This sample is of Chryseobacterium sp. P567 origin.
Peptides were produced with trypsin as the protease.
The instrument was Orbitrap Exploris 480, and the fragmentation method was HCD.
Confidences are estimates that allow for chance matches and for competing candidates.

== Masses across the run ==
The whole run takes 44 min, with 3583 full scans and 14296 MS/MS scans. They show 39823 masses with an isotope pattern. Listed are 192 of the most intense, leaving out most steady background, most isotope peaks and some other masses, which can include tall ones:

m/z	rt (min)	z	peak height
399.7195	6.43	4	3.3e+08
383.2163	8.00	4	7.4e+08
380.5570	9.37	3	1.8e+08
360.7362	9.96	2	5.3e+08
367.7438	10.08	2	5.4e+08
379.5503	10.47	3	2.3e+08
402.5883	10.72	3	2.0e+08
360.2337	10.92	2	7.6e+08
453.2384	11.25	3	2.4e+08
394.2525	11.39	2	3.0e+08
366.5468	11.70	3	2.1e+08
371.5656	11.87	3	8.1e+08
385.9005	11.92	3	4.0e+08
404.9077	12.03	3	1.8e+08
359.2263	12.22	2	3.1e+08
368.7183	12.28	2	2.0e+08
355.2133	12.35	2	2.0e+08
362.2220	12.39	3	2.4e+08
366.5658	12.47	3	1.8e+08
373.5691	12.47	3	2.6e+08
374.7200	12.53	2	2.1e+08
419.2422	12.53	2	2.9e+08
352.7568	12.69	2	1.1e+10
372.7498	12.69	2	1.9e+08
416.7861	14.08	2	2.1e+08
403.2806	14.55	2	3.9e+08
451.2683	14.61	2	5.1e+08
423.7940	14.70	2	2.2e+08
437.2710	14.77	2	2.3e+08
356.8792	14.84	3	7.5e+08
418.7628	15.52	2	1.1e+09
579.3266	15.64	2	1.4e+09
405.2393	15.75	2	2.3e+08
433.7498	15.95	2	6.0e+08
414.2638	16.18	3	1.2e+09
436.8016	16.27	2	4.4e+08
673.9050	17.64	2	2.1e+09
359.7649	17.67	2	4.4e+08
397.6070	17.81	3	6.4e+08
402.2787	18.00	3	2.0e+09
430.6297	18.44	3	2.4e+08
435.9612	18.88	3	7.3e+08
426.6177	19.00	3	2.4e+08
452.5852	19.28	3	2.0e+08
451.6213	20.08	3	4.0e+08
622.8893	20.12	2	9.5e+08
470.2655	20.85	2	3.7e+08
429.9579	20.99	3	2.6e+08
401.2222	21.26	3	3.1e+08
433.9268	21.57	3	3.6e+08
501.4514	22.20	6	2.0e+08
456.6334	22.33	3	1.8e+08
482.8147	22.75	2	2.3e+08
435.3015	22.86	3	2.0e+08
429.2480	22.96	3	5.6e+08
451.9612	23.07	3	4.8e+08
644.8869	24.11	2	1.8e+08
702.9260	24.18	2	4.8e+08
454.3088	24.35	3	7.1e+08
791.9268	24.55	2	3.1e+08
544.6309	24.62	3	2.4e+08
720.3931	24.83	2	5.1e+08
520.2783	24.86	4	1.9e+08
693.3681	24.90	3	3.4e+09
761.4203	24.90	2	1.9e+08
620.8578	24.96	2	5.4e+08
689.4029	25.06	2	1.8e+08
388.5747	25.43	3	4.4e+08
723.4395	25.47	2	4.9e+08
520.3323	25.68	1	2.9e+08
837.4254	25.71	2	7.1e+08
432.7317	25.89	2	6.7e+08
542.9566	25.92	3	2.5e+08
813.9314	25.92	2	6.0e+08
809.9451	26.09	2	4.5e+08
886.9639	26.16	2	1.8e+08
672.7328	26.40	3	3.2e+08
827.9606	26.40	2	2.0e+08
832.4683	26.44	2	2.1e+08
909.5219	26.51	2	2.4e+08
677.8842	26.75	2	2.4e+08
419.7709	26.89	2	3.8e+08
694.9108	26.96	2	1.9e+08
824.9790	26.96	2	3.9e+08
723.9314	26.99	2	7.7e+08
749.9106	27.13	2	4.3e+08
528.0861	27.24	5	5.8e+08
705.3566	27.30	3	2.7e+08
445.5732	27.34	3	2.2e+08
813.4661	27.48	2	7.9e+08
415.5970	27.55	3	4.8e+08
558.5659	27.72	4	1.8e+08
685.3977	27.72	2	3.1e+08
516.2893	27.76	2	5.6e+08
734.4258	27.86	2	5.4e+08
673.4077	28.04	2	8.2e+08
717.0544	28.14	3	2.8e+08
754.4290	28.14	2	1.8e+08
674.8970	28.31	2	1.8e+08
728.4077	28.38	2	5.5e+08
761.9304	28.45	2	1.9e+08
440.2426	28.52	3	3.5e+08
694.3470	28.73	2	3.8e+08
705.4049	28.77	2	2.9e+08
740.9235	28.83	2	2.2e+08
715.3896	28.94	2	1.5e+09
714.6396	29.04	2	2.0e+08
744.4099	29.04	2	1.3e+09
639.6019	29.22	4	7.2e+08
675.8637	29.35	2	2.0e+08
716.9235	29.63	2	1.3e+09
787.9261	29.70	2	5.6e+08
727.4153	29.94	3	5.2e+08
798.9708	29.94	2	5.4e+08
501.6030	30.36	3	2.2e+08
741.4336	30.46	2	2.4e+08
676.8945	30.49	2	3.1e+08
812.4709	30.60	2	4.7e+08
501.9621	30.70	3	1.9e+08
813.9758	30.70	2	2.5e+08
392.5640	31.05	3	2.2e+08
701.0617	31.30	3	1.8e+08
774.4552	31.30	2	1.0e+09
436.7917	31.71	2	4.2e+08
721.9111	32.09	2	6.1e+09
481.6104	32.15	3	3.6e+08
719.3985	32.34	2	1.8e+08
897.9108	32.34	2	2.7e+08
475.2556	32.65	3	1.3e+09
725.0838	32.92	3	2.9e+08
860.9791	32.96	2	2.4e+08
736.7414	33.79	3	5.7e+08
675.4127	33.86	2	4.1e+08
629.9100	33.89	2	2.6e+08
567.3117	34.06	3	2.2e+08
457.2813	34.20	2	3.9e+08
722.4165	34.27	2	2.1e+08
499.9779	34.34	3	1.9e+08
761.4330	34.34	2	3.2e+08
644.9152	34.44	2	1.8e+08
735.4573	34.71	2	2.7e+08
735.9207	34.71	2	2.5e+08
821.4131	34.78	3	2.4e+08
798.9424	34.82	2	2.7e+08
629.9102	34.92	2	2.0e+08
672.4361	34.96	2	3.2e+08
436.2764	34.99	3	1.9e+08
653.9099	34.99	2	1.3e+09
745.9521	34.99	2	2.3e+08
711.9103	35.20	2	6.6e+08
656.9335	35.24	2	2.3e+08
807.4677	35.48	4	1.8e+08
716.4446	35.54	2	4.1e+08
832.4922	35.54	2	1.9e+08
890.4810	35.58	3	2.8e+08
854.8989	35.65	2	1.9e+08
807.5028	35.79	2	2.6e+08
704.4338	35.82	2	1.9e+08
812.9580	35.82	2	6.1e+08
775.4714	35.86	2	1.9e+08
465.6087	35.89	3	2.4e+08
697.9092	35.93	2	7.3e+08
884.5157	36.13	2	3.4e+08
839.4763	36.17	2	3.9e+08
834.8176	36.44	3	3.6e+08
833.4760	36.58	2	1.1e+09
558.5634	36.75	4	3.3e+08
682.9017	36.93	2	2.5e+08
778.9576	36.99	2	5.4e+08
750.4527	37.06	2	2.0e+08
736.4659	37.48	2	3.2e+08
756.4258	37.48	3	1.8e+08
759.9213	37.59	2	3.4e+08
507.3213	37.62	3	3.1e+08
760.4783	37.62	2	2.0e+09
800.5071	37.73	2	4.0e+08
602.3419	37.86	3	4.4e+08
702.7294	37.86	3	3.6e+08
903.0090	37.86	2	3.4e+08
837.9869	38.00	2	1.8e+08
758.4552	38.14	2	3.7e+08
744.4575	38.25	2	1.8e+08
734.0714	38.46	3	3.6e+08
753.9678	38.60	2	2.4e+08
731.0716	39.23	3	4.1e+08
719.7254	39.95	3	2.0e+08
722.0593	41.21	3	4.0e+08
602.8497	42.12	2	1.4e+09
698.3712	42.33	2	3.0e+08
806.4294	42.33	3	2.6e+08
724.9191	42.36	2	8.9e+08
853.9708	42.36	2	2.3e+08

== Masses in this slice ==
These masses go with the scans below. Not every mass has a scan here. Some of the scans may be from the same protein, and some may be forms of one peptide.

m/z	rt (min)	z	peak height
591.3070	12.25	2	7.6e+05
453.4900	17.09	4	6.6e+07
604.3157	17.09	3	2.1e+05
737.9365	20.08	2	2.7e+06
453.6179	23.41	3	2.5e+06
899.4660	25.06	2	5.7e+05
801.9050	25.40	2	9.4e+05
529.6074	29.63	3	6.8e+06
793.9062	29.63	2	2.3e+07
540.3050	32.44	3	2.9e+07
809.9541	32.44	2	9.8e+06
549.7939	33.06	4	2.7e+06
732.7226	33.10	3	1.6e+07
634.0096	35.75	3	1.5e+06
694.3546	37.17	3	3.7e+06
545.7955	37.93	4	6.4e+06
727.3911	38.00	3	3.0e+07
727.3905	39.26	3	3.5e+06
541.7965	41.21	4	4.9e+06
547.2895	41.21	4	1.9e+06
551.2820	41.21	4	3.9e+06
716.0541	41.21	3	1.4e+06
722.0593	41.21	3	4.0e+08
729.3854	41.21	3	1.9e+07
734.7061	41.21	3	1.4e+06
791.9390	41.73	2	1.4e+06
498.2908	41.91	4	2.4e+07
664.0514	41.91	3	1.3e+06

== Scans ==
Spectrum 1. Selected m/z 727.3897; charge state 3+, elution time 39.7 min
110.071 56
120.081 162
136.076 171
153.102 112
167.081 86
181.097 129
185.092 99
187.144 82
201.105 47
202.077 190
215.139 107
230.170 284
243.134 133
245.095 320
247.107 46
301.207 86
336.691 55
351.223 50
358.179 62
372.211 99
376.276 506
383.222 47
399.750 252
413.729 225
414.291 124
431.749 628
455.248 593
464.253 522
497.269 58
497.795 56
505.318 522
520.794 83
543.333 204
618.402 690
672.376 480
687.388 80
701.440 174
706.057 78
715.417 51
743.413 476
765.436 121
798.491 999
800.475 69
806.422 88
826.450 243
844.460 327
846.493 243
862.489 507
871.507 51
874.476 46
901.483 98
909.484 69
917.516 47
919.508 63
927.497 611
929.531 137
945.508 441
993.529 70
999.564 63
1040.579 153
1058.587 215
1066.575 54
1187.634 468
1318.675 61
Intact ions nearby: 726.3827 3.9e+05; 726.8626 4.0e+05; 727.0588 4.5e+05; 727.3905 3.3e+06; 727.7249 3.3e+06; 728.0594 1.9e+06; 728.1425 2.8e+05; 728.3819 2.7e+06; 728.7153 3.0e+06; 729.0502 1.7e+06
Peptide: [+229.1629]-AIEEATTLEMPM[+15.9949]LEK[+229.1629]
Assignment confidence: confident, 99%
Source protein: MotA/TolQ/ExbB proton channel family protein (EG352_12705, A0AAD0YX51, Chryseobacterium indologenes)
Fragment ions:
376.276: y1
505.318: y2
618.402: y3
765.436: y4
383.222: y4^2
862.489: y5
431.749: y5^2
993.529: y6
497.269: y6^2
301.207: b1
414.291: b2
543.333: b3
672.376: b4
743.413: b5
844.460: b6
945.508: b7
1058.587: b8
1187.634: b9
1318.675: b10
701.440: y4-CH4SO
351.223: y4-CH4SO^2
798.491: y5-CH4SO
399.750: y5-CH4SO^2
929.531: y6-CH4SO
826.450: b6-H2O
927.497: b7-H2O
1040.579: b8-H2O
715.417: a5
917.516: a7
706.057: p-CH4SO^3
187.144: internal-TL-CO
215.139: internal-TL
243.134: internal-IE
245.095: internal-PM[+15.9949]
358.179: internal-PM[+15.9949]L
230.170: tag ion

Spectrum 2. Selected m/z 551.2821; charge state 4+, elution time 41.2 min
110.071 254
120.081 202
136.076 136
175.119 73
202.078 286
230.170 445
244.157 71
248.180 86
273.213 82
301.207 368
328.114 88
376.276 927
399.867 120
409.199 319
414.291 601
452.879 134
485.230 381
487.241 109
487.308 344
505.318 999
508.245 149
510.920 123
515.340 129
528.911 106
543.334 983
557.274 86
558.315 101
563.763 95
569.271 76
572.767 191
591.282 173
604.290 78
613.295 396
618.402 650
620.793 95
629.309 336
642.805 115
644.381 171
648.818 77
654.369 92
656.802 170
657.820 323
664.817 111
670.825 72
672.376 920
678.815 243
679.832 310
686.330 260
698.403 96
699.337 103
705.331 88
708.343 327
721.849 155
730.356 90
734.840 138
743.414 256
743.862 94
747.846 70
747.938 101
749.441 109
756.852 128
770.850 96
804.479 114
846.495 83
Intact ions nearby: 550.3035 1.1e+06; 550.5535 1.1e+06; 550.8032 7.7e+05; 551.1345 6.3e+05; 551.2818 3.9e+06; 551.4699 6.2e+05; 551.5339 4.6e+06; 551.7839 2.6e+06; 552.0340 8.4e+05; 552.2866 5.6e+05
Compared with scan 1, this peptide measures about 21.95 Da heavier. The peaks in common include that scan's b1, b2, b3, b4, b5, y1, y2 and y3.
Peptide: [+229.1629]-AIEEATTLEMPMLEK[+229.1629] with a calcium ion in place of two protons (+37.947 Da) (unlocalised)
Assignment confidence: probable, 90%
Source protein: MotA/TolQ/ExbB proton channel family protein (EG352_12705, A0AAD0YX51, Chryseobacterium indologenes)
Fragment ions:
376.276: y1
505.318: y2
618.402: y3
749.441: y4
846.495: y5
572.767: y7^2
629.309: y8^2
679.832: y9^2
730.356: y10^2
301.207: b1
414.291: b2
543.334: b3
672.376: b4
743.414: b5
487.308: y2-H2O
244.157: y2-H2O^2
563.763: y7-H2O^2
620.793: y8-NH3^2
670.825: y9-H2O^2
721.849: y10-NH3^2
654.369: b4-H2O
273.213: a1
515.340: a3
644.381: a4
230.170: tag ion

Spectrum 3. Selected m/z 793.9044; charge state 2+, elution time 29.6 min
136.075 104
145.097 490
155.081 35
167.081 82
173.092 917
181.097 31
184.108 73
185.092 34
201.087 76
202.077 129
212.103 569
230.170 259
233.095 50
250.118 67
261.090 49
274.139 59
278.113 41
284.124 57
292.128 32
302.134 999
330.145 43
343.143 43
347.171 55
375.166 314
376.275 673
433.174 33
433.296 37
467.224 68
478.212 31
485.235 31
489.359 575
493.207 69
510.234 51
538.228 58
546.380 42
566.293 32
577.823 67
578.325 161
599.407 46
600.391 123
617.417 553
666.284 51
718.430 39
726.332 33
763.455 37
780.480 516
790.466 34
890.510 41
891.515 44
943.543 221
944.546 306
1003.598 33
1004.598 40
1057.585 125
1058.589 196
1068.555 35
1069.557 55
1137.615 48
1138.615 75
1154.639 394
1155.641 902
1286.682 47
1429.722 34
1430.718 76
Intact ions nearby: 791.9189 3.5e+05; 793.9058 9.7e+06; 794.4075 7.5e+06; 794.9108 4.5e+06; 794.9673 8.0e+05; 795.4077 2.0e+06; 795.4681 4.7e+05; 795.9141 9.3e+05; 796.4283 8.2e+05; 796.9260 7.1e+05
Peptide: TAEMPNYYQLK[+229.1629]
Assignment confidence: confident, 99%
Source protein: 3-hydroxy-3-methylglutaryl coenzyme A reductase (EU348_06450, A0A411DKI6, Chryseobacterium indologenes)
Fragment ions:
376.275: y1
489.359: y2
617.417: y3
780.480: y4
943.543: y5
1057.585: y6
1154.639: y7
577.823: y7^2
173.092: b2
302.134: b3
433.174: b4
599.407: y3-H2O
600.391: y3-NH3
763.455: y4-NH3
1137.615: y7-NH3
155.081: b2-H2O
284.124: b3-H2O
145.097: a2
274.139: a3
184.108: internal-PN-CO
201.087: internal-AE
212.103: internal-PN
233.095: internal-EM-CO
250.118: internal-NY-CO
261.090: internal-EM
278.113: internal-NY
292.128: internal-YQ
343.143: internal-MPN
375.166: internal-PNY
538.228: internal-PNYY
666.284: internal-PNYYQ
136.075: immonium Y
230.170: tag ion

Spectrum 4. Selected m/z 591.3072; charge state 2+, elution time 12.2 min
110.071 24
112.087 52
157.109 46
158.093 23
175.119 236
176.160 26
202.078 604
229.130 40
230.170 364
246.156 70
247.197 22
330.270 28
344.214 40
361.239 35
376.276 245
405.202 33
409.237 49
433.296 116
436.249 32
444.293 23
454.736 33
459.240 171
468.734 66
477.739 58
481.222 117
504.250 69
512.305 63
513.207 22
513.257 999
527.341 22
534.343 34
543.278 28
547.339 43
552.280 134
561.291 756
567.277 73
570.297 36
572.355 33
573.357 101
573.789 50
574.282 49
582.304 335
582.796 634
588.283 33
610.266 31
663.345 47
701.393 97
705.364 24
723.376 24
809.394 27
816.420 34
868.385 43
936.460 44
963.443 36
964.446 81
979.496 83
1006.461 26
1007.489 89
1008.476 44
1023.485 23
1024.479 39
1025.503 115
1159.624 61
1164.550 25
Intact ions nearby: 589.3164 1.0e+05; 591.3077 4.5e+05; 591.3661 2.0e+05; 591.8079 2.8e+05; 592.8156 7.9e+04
Peptide: [+229.1629]-NDEQVVAR with a sodium ion in place of a proton (+21.982 Da) (unlocalised)
Assignment confidence: likely, 75%
Other candidates: other - unlikely, 25%
Source protein: MotA/TolQ/ExbB proton channel family protein (EG352_12705, A0AAD0YX51, Chryseobacterium indologenes), if the peptide is right
Fragment ions:
175.119: y1
246.156: y2
444.293: y4
572.355: y5
701.393: y6
344.214: b1
481.222: b2
610.266: b3
936.460: b6
1007.489: b7
157.109: y1-H2O
158.093: y1-NH3
229.130: y2-NH3
979.496: a7
582.304: p-H2O^2
582.796: p-NH3^2
112.087: immonium R-NH3
230.170: tag ion

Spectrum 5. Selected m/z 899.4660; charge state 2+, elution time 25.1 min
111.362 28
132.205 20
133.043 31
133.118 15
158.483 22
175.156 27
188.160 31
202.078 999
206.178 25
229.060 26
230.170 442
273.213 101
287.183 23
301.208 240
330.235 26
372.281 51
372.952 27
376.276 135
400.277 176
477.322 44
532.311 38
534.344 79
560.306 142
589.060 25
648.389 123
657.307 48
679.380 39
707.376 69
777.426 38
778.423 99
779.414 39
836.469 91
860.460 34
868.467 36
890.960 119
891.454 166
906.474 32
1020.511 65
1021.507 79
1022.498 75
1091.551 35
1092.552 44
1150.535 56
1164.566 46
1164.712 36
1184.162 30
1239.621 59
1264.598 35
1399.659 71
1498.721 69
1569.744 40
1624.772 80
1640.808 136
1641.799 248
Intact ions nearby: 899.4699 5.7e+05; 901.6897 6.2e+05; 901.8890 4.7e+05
Peptide: [+229.1629]-AVC[+57.0215]FANEENGTK[+229.1629]
Assignment confidence: confident, 99%
Source protein: a variant or close relative of Carboxypeptidase Q (EU348_21250, A0A411DT47, Chryseobacterium indologenes)
Fragment ions:
376.276: y1
477.322: y2
534.344: y3
648.389: y4
777.426: y5
906.474: y6
1020.511: y7
1091.551: y8
301.208: b1
400.277: b2
560.306: b3
707.376: b4
778.423: b5
1021.507: b7
1150.535: b8
1264.598: b9
273.213: a1
372.281: a2
532.311: a3
679.380: a4
890.960: p-NH3^2
133.043: immonium C(cam)
230.170: tag ion
1092.552: y8 M+1

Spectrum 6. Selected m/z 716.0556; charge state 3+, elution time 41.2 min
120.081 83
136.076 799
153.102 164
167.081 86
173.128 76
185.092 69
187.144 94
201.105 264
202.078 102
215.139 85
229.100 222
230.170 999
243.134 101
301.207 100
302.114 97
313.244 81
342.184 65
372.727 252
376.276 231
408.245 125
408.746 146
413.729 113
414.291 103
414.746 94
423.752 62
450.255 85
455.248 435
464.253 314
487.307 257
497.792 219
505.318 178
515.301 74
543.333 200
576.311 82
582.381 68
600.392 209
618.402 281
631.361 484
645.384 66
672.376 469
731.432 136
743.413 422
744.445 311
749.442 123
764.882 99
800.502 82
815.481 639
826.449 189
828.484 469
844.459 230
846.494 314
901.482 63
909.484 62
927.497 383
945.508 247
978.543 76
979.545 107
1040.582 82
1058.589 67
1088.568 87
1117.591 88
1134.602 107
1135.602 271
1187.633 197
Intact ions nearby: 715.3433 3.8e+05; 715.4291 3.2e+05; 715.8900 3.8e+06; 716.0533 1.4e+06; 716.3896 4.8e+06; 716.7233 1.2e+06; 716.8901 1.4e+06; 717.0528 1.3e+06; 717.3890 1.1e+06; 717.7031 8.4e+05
Peptide: no peptide assigned

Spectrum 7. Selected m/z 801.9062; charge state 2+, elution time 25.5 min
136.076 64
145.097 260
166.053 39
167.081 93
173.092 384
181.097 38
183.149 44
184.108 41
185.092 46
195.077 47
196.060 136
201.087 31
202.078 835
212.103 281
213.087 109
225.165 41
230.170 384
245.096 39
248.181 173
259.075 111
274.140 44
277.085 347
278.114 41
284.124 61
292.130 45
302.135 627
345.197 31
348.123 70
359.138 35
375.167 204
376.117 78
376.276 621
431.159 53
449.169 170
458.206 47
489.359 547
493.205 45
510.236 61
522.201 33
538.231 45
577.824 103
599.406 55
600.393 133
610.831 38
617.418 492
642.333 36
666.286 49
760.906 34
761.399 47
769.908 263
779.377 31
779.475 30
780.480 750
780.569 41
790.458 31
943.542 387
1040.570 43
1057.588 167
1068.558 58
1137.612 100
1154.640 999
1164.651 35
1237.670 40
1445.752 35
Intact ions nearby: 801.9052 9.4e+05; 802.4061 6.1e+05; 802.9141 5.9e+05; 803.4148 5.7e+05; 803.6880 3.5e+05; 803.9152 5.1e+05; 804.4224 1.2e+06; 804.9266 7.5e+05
Against scan 3, this peptide measures about 16.00 Da heavier. Shared peaks include that scan's y1, y2, y3, y4, y5, y6, y7 and y7^2. Shifted by that mass: that scan's b4 to 449.169.
Peptide: TAEM[+15.9949]PNYYQLK[+229.1629]
Assignment confidence: confident, 99%
Source protein: 3-hydroxy-3-methylglutaryl coenzyme A reductase (EU348_06450, A0A411DKI6, Chryseobacterium indologenes)
Fragment ions:
376.276: y1
489.359: y2
617.418: y3
780.480: y4
943.542: y5
1057.588: y6
1154.640: y7
577.824: y7^2
173.092: b2
302.135: b3
449.169: b4
599.406: y3-H2O
600.393: y3-NH3
1040.570: y6-NH3
1137.612: y7-NH3
1237.670: y8-CH4SO
284.124: b3-H2O
431.159: b4-H2O
145.097: a2
274.140: a3
769.908: p-CH4SO^2
184.108: internal-PN-CO
201.087: internal-AE
212.103: internal-PN
245.096: internal-M[+15.9949]P
259.075: internal-EM[+15.9949]-H2O
277.085: internal-EM[+15.9949]
278.114: internal-NY
292.130: internal-YQ
348.123: internal-AEM[+15.9949]
359.138: internal-M[+15.9949]PN
375.167: internal-PNY
522.201: internal-M[+15.9949]PNY
538.231: internal-PNYY
666.286: internal-PNYYQ
779.377: internal-PNYYQL
136.076: immonium Y
230.170: tag ion

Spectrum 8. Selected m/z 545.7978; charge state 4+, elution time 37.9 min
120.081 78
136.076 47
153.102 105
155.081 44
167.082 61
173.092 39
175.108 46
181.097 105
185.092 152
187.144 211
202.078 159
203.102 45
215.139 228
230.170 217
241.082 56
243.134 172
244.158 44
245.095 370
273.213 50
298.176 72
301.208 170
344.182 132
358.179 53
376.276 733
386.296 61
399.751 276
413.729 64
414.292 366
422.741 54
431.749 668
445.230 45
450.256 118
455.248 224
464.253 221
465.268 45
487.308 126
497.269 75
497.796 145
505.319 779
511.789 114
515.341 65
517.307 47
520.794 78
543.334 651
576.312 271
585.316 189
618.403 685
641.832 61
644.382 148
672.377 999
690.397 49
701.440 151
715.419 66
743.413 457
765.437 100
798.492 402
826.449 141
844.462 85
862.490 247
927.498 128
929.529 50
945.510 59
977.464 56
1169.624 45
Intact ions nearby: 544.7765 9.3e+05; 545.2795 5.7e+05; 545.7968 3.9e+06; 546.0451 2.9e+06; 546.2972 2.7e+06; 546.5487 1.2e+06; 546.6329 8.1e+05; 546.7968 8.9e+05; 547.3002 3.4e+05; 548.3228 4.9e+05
The same neutral mass as scan 1, in a different charge state, but 2 min earlier. Shared peaks include scan 1's b7, y1, y2, y3, y4, y5, y5^2 and y6^2.
Peptide: [+229.1629]-AIEEATTLEMPM[+15.9949]LEK[+229.1629]
Assignment confidence: confident, 99%
Source protein: MotA/TolQ/ExbB proton channel family protein (EG352_12705, A0AAD0YX51, Chryseobacterium indologenes)
Fragment ions:
376.276: y1
505.319: y2
618.403: y3
765.437: y4
862.490: y5
431.749: y5^2
497.269: y6^2
301.208: b1
414.292: b2
543.334: b3
672.377: b4
743.413: b5
844.462: b6
945.510: b7
487.308: y2-H2O
244.158: y2-H2O^2
701.440: y4-CH4SO
798.492: y5-CH4SO
399.751: y5-CH4SO^2
422.741: y5-H2O^2
929.529: y6-CH4SO
465.268: y6-CH4SO^2
826.449: b6-H2O
927.498: b7-H2O
1169.624: b9-H2O
273.213: a1
386.296: a2
515.341: a3
644.382: a4
715.419: a5
155.081: internal-AT-H2O
173.092: internal-AT
175.108: internal-TT-CO
185.092: internal-TT-H2O
187.144: internal-TL-CO
203.102: internal-TT
215.139: internal-TL
243.134: internal-IE
245.095: internal-PM[+15.9949]
344.182: internal-TLE
358.179: internal-PM[+15.9949]L
445.230: internal-TTLE
230.170: tag ion

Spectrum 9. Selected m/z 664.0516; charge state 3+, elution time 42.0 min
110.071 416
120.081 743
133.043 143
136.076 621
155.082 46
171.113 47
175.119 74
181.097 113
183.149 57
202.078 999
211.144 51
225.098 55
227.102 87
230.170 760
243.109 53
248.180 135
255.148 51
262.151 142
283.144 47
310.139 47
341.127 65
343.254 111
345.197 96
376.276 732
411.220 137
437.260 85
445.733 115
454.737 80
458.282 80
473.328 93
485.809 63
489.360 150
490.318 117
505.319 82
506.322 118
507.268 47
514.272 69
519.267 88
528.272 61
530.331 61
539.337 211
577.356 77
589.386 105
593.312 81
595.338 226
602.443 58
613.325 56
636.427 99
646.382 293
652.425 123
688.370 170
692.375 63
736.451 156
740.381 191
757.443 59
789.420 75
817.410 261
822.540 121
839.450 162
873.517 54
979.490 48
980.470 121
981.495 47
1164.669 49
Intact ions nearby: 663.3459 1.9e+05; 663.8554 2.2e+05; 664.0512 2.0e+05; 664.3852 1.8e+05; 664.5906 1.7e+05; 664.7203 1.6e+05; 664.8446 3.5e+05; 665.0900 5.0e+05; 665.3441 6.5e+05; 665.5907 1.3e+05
Peptide: [+229.1629]-DIHPESFLGIIYK[+229.1629]
Assignment confidence: confident, 99%
Source protein: MotA/TolQ/ExbB proton channel family protein (EG352_12705, A0AAD0YX51, Chryseobacterium indologenes)
Fragment ions:
376.276: y1
539.337: y2
652.425: y3
345.197: b1
458.282: b2
595.338: b3
411.220: b5^2
454.737: b6^2
528.272: b7^2
613.325: b9^2
445.733: b6-H2O^2
519.267: b7-H2O^2
110.071: immonium H
120.081: immonium F
136.076: immonium Y
230.170: tag ion

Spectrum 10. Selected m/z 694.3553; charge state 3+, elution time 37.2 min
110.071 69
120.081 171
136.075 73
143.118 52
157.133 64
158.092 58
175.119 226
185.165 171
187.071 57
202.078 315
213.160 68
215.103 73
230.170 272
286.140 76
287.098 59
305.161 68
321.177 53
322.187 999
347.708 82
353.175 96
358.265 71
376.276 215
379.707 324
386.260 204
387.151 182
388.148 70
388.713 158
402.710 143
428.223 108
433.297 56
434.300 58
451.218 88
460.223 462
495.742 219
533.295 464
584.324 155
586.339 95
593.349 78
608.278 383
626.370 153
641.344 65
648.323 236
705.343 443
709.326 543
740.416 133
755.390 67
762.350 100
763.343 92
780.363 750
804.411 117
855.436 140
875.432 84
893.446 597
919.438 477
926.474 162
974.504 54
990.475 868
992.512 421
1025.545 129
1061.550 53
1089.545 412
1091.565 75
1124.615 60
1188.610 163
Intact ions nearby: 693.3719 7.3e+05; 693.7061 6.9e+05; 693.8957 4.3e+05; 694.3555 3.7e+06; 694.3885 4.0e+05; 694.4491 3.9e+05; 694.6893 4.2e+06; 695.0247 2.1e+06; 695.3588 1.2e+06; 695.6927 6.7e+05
Peptide: [+229.1629]-GVM[+15.9949]N[+0.9840]GVDAVVIATGNDFR
Assignment confidence: confident, 99%
Source protein: 3-hydroxy-3-methylglutaryl coenzyme A reductase (EU348_06450, A0A411DKI6, Chryseobacterium indologenes)
Fragment ions:
175.119: y1
322.187: y2
608.278: y5
709.326: y6
780.363: y7
893.446: y8
992.512: y9
386.260: b2
533.295: b3
648.323: b4
705.343: b5
804.411: b6
919.438: b7
990.475: b8
1089.545: b9
1188.610: b10
158.092: y1-NH3
305.161: y2-NH3
762.350: y7-H2O
763.343: y7-NH3
875.432: y8-H2O
974.504: y9-H2O
584.324: b4-CH4SO
641.344: b5-CH4SO
740.416: b6-CH4SO
855.436: b7-CH4SO
926.474: b8-CH4SO
1025.545: b9-CH4SO
1124.615: b10-CH4SO
358.265: a2
1061.550: a9
185.165: internal-VI-CO
187.071: internal-DA
213.160: internal-VI
215.103: internal-VD
286.140: internal-VDA
287.098: internal-GND
387.151: internal-N[+0.9840]GVD
388.148: internal-TGND
120.081: immonium F
230.170: tag ion

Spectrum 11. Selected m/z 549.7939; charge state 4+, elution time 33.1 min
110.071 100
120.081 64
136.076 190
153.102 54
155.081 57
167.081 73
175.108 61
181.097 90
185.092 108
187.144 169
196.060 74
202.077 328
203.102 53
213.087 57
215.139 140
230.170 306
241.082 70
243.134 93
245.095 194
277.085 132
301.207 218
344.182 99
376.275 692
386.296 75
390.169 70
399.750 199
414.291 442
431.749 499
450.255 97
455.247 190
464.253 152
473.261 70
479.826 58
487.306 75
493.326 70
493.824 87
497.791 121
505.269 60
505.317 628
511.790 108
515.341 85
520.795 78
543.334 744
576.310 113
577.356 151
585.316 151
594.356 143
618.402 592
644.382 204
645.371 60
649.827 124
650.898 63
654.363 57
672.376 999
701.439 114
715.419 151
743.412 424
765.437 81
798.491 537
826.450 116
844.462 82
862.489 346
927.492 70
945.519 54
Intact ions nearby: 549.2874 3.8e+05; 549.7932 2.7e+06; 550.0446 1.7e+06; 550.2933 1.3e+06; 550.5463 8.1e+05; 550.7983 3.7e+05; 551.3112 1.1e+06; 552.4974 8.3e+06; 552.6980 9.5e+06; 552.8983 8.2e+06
Against scan 8, the neutral mass is about 15.98 Da heavier. Recurring here: scan 8's b5, b6, y1, y2, y3, y4, y5 and y5^2. Shifted by that mass, divided by the ion's charge: that scan's y6^2 to 505.269.
Peptide: [+229.1629]-AIEEATTLEM[+15.9949]PM[+15.9949]LEK[+229.1629]
Assignment confidence: confident, 99%
Source protein: MotA/TolQ/ExbB proton channel family protein (EG352_12705, A0AAD0YX51, Chryseobacterium indologenes)
Fragment ions:
376.275: y1
505.317: y2
618.402: y3
765.437: y4
862.489: y5
431.749: y5^2
505.269: y6^2
301.207: b1
414.291: b2
543.334: b3
672.376: b4
743.412: b5
844.462: b6
487.306: y2-H2O
701.439: y4-CH4SO
798.491: y5-CH4SO
399.750: y5-CH4SO^2
654.363: b4-H2O
826.450: b6-H2O
927.492: b7-H2O
386.296: a2
515.341: a3
644.382: a4
715.419: a5
175.108: internal-TT-CO
185.092: internal-TT-H2O
187.144: internal-TL-CO
203.102: internal-TT
215.139: internal-TL
243.134: internal-IE
245.095: internal-M[+15.9949]P
277.085: internal-EM[+15.9949]
344.182: internal-TLE
390.169: internal-LEM[+15.9949]
230.170: tag ion

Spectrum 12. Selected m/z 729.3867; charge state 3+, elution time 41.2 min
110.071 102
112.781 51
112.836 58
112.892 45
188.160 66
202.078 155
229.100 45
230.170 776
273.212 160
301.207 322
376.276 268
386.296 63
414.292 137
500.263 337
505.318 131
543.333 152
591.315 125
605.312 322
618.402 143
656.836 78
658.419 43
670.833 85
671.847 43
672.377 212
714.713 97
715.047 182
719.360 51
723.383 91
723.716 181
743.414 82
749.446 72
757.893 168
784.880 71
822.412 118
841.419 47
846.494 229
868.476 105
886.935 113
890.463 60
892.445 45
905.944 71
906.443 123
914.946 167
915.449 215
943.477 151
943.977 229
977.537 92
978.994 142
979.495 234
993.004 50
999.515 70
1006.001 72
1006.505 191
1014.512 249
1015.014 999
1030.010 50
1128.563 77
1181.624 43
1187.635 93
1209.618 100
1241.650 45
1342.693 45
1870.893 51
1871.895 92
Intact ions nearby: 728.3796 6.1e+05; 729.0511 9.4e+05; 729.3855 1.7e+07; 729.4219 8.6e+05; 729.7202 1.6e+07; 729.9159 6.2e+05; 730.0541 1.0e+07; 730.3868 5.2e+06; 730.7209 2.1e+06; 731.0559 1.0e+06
Compared with scan 8, the neutral mass is about 5.98 Da heavier. Recurring here: that scan's b1, b2, b3, b4, b5, y1, y2 and y3.
Peptide: [+229.1629]-AIEEATTLEMPMLEK[+229.1629] + a sodium ion in place of a proton (+21.982 Da) (site open)
Assignment confidence: probable, 90%
Source protein: MotA/TolQ/ExbB proton channel family protein (EG352_12705, A0AAD0YX51, Chryseobacterium indologenes)
Fragment ions:
376.276: y1
505.318: y2
618.402: y3
749.446: y4
846.494: y5
977.537: y6
1128.563: y7
1241.650: y8
1342.693: y9
671.847: y9^2
757.893: y11^2
822.412: y12^2
886.935: y13^2
943.477: y14^2
301.207: b1
414.292: b2
543.333: b3
672.377: b4
743.414: b5
1209.618: b9
273.212: a1
386.296: a2
1181.624: a9
723.383: p-H2O^3
723.716: p-NH3^3
230.170: tag ion
943.977: y14^2 M+1

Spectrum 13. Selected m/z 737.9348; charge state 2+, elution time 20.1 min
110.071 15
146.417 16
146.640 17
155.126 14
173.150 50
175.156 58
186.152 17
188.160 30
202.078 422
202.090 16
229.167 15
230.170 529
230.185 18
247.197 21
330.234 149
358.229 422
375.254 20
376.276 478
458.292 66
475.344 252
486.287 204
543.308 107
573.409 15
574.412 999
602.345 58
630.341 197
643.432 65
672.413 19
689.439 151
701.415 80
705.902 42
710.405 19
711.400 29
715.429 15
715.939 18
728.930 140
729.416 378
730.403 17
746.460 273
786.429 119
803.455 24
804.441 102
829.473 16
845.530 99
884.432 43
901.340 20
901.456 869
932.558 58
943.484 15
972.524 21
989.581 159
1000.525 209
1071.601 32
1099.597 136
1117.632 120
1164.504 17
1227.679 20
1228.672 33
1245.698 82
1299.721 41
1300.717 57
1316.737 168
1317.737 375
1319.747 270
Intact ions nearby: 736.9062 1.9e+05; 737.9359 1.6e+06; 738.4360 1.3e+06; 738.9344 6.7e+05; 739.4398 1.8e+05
Peptide: [+229.1629]-QQGSVGN[+0.9840]VVK[+229.1629]
Assignment confidence: confident, 99%
Source protein: MotA/TolQ/ExbB proton channel family protein (EG352_12705, A0AAD0YX51, Chryseobacterium indologenes)
Fragment ions:
376.276: y1
475.344: y2
574.412: y3
689.439: y4
746.460: y5
845.530: y6
932.558: y7
989.581: y8
1117.632: y9
358.229: b1
486.287: b2
543.308: b3
630.341: b4
786.429: b6
901.456: b7
1000.525: b8
1099.597: b9
672.413: y4-NH3
711.400: b5-H2O
884.432: b7-NH3
330.234: a1
458.292: a2
602.345: a4
972.524: a8
1071.601: a9
728.930: p-H2O^2
230.170: tag ion

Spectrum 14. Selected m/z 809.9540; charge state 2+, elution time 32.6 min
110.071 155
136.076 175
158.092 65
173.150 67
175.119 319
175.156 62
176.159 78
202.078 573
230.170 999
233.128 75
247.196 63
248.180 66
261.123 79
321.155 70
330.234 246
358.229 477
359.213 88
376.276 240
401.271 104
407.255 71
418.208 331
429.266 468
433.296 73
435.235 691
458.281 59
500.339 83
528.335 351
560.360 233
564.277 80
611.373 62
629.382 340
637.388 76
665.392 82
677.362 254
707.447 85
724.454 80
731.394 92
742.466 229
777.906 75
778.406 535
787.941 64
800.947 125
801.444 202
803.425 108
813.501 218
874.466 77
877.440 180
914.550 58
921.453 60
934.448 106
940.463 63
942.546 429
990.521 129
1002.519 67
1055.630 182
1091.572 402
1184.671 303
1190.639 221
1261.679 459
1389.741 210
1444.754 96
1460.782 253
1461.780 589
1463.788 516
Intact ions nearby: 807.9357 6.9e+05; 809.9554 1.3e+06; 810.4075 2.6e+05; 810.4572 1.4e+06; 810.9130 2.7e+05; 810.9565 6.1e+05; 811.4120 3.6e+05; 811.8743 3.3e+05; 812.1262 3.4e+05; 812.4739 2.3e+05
Peptide: [+229.1629]-QAVTIAEIEPYR
Assignment confidence: confident, 99%
Source protein: 3-hydroxy-3-methylglutaryl coenzyme A reductase (EU348_06450, A0A411DKI6, Chryseobacterium indologenes)
Fragment ions:
175.119: y1
435.235: y3
564.277: y4
677.362: y5
877.440: y7
990.521: y8
1091.572: y9
1190.639: y10
1261.679: y11
358.229: b1
429.266: b2
528.335: b3
629.382: b4
742.466: b5
813.501: b6
942.546: b7
1055.630: b8
1184.671: b9
158.092: y1-NH3
321.155: y2-NH3
418.208: y3-NH3
611.373: b4-H2O
724.454: b5-H2O
330.234: a1
401.271: a2
500.339: a3
914.550: a7
800.947: p-H2O^2
801.444: p-NH3^2
233.128: internal-PY-CO
261.123: internal-PY
136.076: immonium Y
230.170: tag ion

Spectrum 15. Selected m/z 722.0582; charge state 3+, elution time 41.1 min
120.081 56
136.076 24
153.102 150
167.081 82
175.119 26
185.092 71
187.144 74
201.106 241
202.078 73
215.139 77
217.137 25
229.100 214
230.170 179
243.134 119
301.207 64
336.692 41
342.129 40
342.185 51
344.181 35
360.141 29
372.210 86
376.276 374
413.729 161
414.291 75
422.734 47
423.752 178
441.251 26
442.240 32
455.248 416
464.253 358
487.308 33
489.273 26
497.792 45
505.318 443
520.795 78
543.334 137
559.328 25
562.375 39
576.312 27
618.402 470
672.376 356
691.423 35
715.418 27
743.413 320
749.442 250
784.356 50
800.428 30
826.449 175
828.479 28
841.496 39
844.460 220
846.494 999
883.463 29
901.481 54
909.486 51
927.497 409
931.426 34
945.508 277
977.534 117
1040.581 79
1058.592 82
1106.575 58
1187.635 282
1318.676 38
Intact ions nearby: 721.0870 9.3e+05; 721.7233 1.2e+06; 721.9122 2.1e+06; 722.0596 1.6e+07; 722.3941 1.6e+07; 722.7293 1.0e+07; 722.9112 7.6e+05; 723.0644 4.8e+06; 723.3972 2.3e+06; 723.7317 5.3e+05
Relative to scan 1, this peptide measures about 15.99 Da lighter. The peaks in common include scan 1's b6, b7, b8, b9, b10, y1, y2 and y3. Shifted by that mass, divided by the ion's charge: scan 1's y4 to 749.442, y5 to 846.494, y5^2 to 423.752, y6 to 977.534, y6^2 to 489.273.
Peptide: [+229.1629]-AIEEATTLEMPMLEK[+229.1629]
Assignment confidence: confident, 99%
Source protein: MotA/TolQ/ExbB proton channel family protein (EG352_12705, A0AAD0YX51, Chryseobacterium indologenes)
Fragment ions:
376.276: y1
505.318: y2
618.402: y3
749.442: y4
846.494: y5
423.752: y5^2
977.534: y6
489.273: y6^2
1106.575: y7
301.207: b1
414.291: b2
543.334: b3
672.376: b4
743.413: b5
844.460: b6
945.508: b7
1058.592: b8
1187.635: b9
1318.676: b10
487.308: y2-H2O
828.479: y5-H2O
826.449: b6-H2O
927.497: b7-H2O
1040.581: b8-H2O
715.418: a5
187.144: internal-TL-CO
201.106: internal-MP-CO
215.139: internal-TL
229.100: internal-MP
243.134: internal-IE
342.185: internal-PML
344.181: internal-TLE
360.141: internal-MPM
230.170: tag ion

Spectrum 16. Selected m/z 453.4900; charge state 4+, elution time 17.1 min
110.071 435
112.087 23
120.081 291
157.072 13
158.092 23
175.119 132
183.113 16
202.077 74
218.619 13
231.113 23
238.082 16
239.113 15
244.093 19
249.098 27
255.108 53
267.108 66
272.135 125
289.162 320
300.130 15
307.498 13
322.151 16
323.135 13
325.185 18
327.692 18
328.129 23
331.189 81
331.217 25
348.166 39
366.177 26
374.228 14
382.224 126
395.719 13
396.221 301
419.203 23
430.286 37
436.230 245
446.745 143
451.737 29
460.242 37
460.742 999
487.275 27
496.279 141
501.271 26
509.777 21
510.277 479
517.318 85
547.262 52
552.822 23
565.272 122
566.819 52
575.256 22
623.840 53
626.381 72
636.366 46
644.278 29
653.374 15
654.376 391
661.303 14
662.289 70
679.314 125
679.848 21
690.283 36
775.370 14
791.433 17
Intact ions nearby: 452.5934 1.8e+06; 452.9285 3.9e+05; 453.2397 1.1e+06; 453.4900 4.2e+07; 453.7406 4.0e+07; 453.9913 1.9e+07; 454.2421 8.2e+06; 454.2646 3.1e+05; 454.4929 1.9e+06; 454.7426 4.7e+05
Peptide: [+229.1629]-TVSHHEVINEFNR
Assignment confidence: confident, 99%
Source protein: 3-hydroxy-3-methylglutaryl coenzyme A reductase (EU348_06450, A0A411DKI6, Chryseobacterium indologenes)
Fragment ions:
175.119: y1
289.162: y2
436.230: y3
218.619: y3^2
565.272: y4
679.314: y5
331.217: b1
430.286: b2
517.318: b3
654.376: b4
327.692: b4^2
791.433: b5
396.221: b5^2
460.742: b6^2
307.498: b6^3
510.277: b7^2
566.819: b8^2
623.840: b9^2
158.092: y1-NH3
272.135: y2-NH3
419.203: y3-NH3
547.262: y4-H2O
661.303: y5-H2O
662.289: y5-NH3
775.370: y6-NH3
636.366: b4-H2O
451.737: b6-H2O^2
501.271: b7-H2O^2
679.848: b10-NH3^2
626.381: a4
239.113: internal-HE-CO
244.093: internal-NE
249.098: internal-HE-H2O
267.108: internal-HE
348.166: internal-HEV-H2O
366.177: internal-HEV
110.071: immonium H
112.087: immonium R-NH3
120.081: immonium F

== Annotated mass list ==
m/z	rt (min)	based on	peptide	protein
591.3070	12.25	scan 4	[+229.1629]-NDEQVVAR + a sodium ion in place of a proton (+21.982 Da) (site open) (uncertain)	MotA/TolQ/ExbB proton channel family protein (A0AAD0YX51), if the peptide is right
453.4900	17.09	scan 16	[+229.1629]-TVSHHEVINEFNR	3-hydroxy-3-methylglutaryl coenzyme A reductase (A0A411DKI6)
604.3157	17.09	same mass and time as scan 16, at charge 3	[+229.1629]-TVSHHEVINEFNR	3-hydroxy-3-methylglutaryl coenzyme A reductase (A0A411DKI6)
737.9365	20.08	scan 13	[+229.1629]-QQGSVGN[+0.9840]VVK[+229.1629]	MotA/TolQ/ExbB proton channel family protein (A0AAD0YX51)
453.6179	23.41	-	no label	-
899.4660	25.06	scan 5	[+229.1629]-AVC[+57.0215]FANEENGTK[+229.1629]	a variant or close relative of Carboxypeptidase Q (A0A411DT47)
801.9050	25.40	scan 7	TAEM[+15.9949]PNYYQLK[+229.1629]	3-hydroxy-3-methylglutaryl coenzyme A reductase (A0A411DKI6)
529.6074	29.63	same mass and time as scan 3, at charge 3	TAEMPNYYQLK[+229.1629]	3-hydroxy-3-methylglutaryl coenzyme A reductase (A0A411DKI6)
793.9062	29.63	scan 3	TAEMPNYYQLK[+229.1629]	3-hydroxy-3-methylglutaryl coenzyme A reductase (A0A411DKI6)
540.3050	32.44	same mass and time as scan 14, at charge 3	[+229.1629]-QAVTIAEIEPYR	3-hydroxy-3-methylglutaryl coenzyme A reductase (A0A411DKI6)
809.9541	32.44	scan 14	[+229.1629]-QAVTIAEIEPYR	3-hydroxy-3-methylglutaryl coenzyme A reductase (A0A411DKI6)
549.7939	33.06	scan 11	[+229.1629]-AIEEATTLEM[+15.9949]PM[+15.9949]LEK[+229.1629]	MotA/TolQ/ExbB proton channel family protein (A0AAD0YX51)
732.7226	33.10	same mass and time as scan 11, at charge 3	[+229.1629]-AIEEATTLEM[+15.9949]PM[+15.9949]LEK[+229.1629]	MotA/TolQ/ExbB proton channel family protein (A0AAD0YX51)
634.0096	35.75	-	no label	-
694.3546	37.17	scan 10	[+229.1629]-GVM[+15.9949]N[+0.9840]GVDAVVIATGNDFR	3-hydroxy-3-methylglutaryl coenzyme A reductase (A0A411DKI6)
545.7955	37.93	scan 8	[+229.1629]-AIEEATTLEMPM[+15.9949]LEK[+229.1629]	MotA/TolQ/ExbB proton channel family protein (A0AAD0YX51)
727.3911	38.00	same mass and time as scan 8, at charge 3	[+229.1629]-AIEEATTLEMPM[+15.9949]LEK[+229.1629]	MotA/TolQ/ExbB proton channel family protein (A0AAD0YX51)
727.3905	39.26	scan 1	[+229.1629]-AIEEATTLEMPM[+15.9949]LEK[+229.1629]	MotA/TolQ/ExbB proton channel family protein (A0AAD0YX51)
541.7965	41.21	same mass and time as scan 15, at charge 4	[+229.1629]-AIEEATTLEMPMLEK[+229.1629]	MotA/TolQ/ExbB proton channel family protein (A0AAD0YX51)
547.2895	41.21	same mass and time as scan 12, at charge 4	[+229.1629]-AIEEATTLEMPMLEK[+229.1629] with a sodium ion in place of a proton (+21.982 Da); the site is not settled	MotA/TolQ/ExbB proton channel family protein (A0AAD0YX51)
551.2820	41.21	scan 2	[+229.1629]-AIEEATTLEMPMLEK[+229.1629] plus a calcium ion in place of two protons (+37.947 Da), site not determined	MotA/TolQ/ExbB proton channel family protein (A0AAD0YX51)
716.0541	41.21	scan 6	no label	-
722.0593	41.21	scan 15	[+229.1629]-AIEEATTLEMPMLEK[+229.1629]	MotA/TolQ/ExbB proton channel family protein (A0AAD0YX51)
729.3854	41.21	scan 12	[+229.1629]-AIEEATTLEMPMLEK[+229.1629] with a sodium ion in place of a proton (+21.982 Da) (unlocalised)	MotA/TolQ/ExbB proton channel family protein (A0AAD0YX51)
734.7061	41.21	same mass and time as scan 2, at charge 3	[+229.1629]-AIEEATTLEMPMLEK[+229.1629] and a calcium ion in place of two protons (+37.947 Da), position not fixed by the fragments	MotA/TolQ/ExbB proton channel family protein (A0AAD0YX51)
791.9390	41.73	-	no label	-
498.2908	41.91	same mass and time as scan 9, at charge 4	[+229.1629]-DIHPESFLGIIYK[+229.1629]	MotA/TolQ/ExbB proton channel family protein (A0AAD0YX51)
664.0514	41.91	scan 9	[+229.1629]-DIHPESFLGIIYK[+229.1629]	MotA/TolQ/ExbB proton channel family protein (A0AAD0YX51)

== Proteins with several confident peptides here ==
- Scans 1, 2, 8, 9, 11, 12, 13 and 15: 3 peptides of MotA/TolQ/ExbB proton channel family protein (EG352_12705, A0AAD0YX51, Chryseobacterium indologenes). These scans cover residues 67-79, 140-149 and 176-190 of its 287 residues. Scan 4 may belong here too.
- Scans 3, 7, 10, 14 and 16: 4 peptides of 3-hydroxy-3-methylglutaryl coenzyme A reductase (EU348_06450, A0A411DKI6, Chryseobacterium indologenes). These scans cover residues 169-179, 266-277, 284-301 and 426-438 of its 442 residues.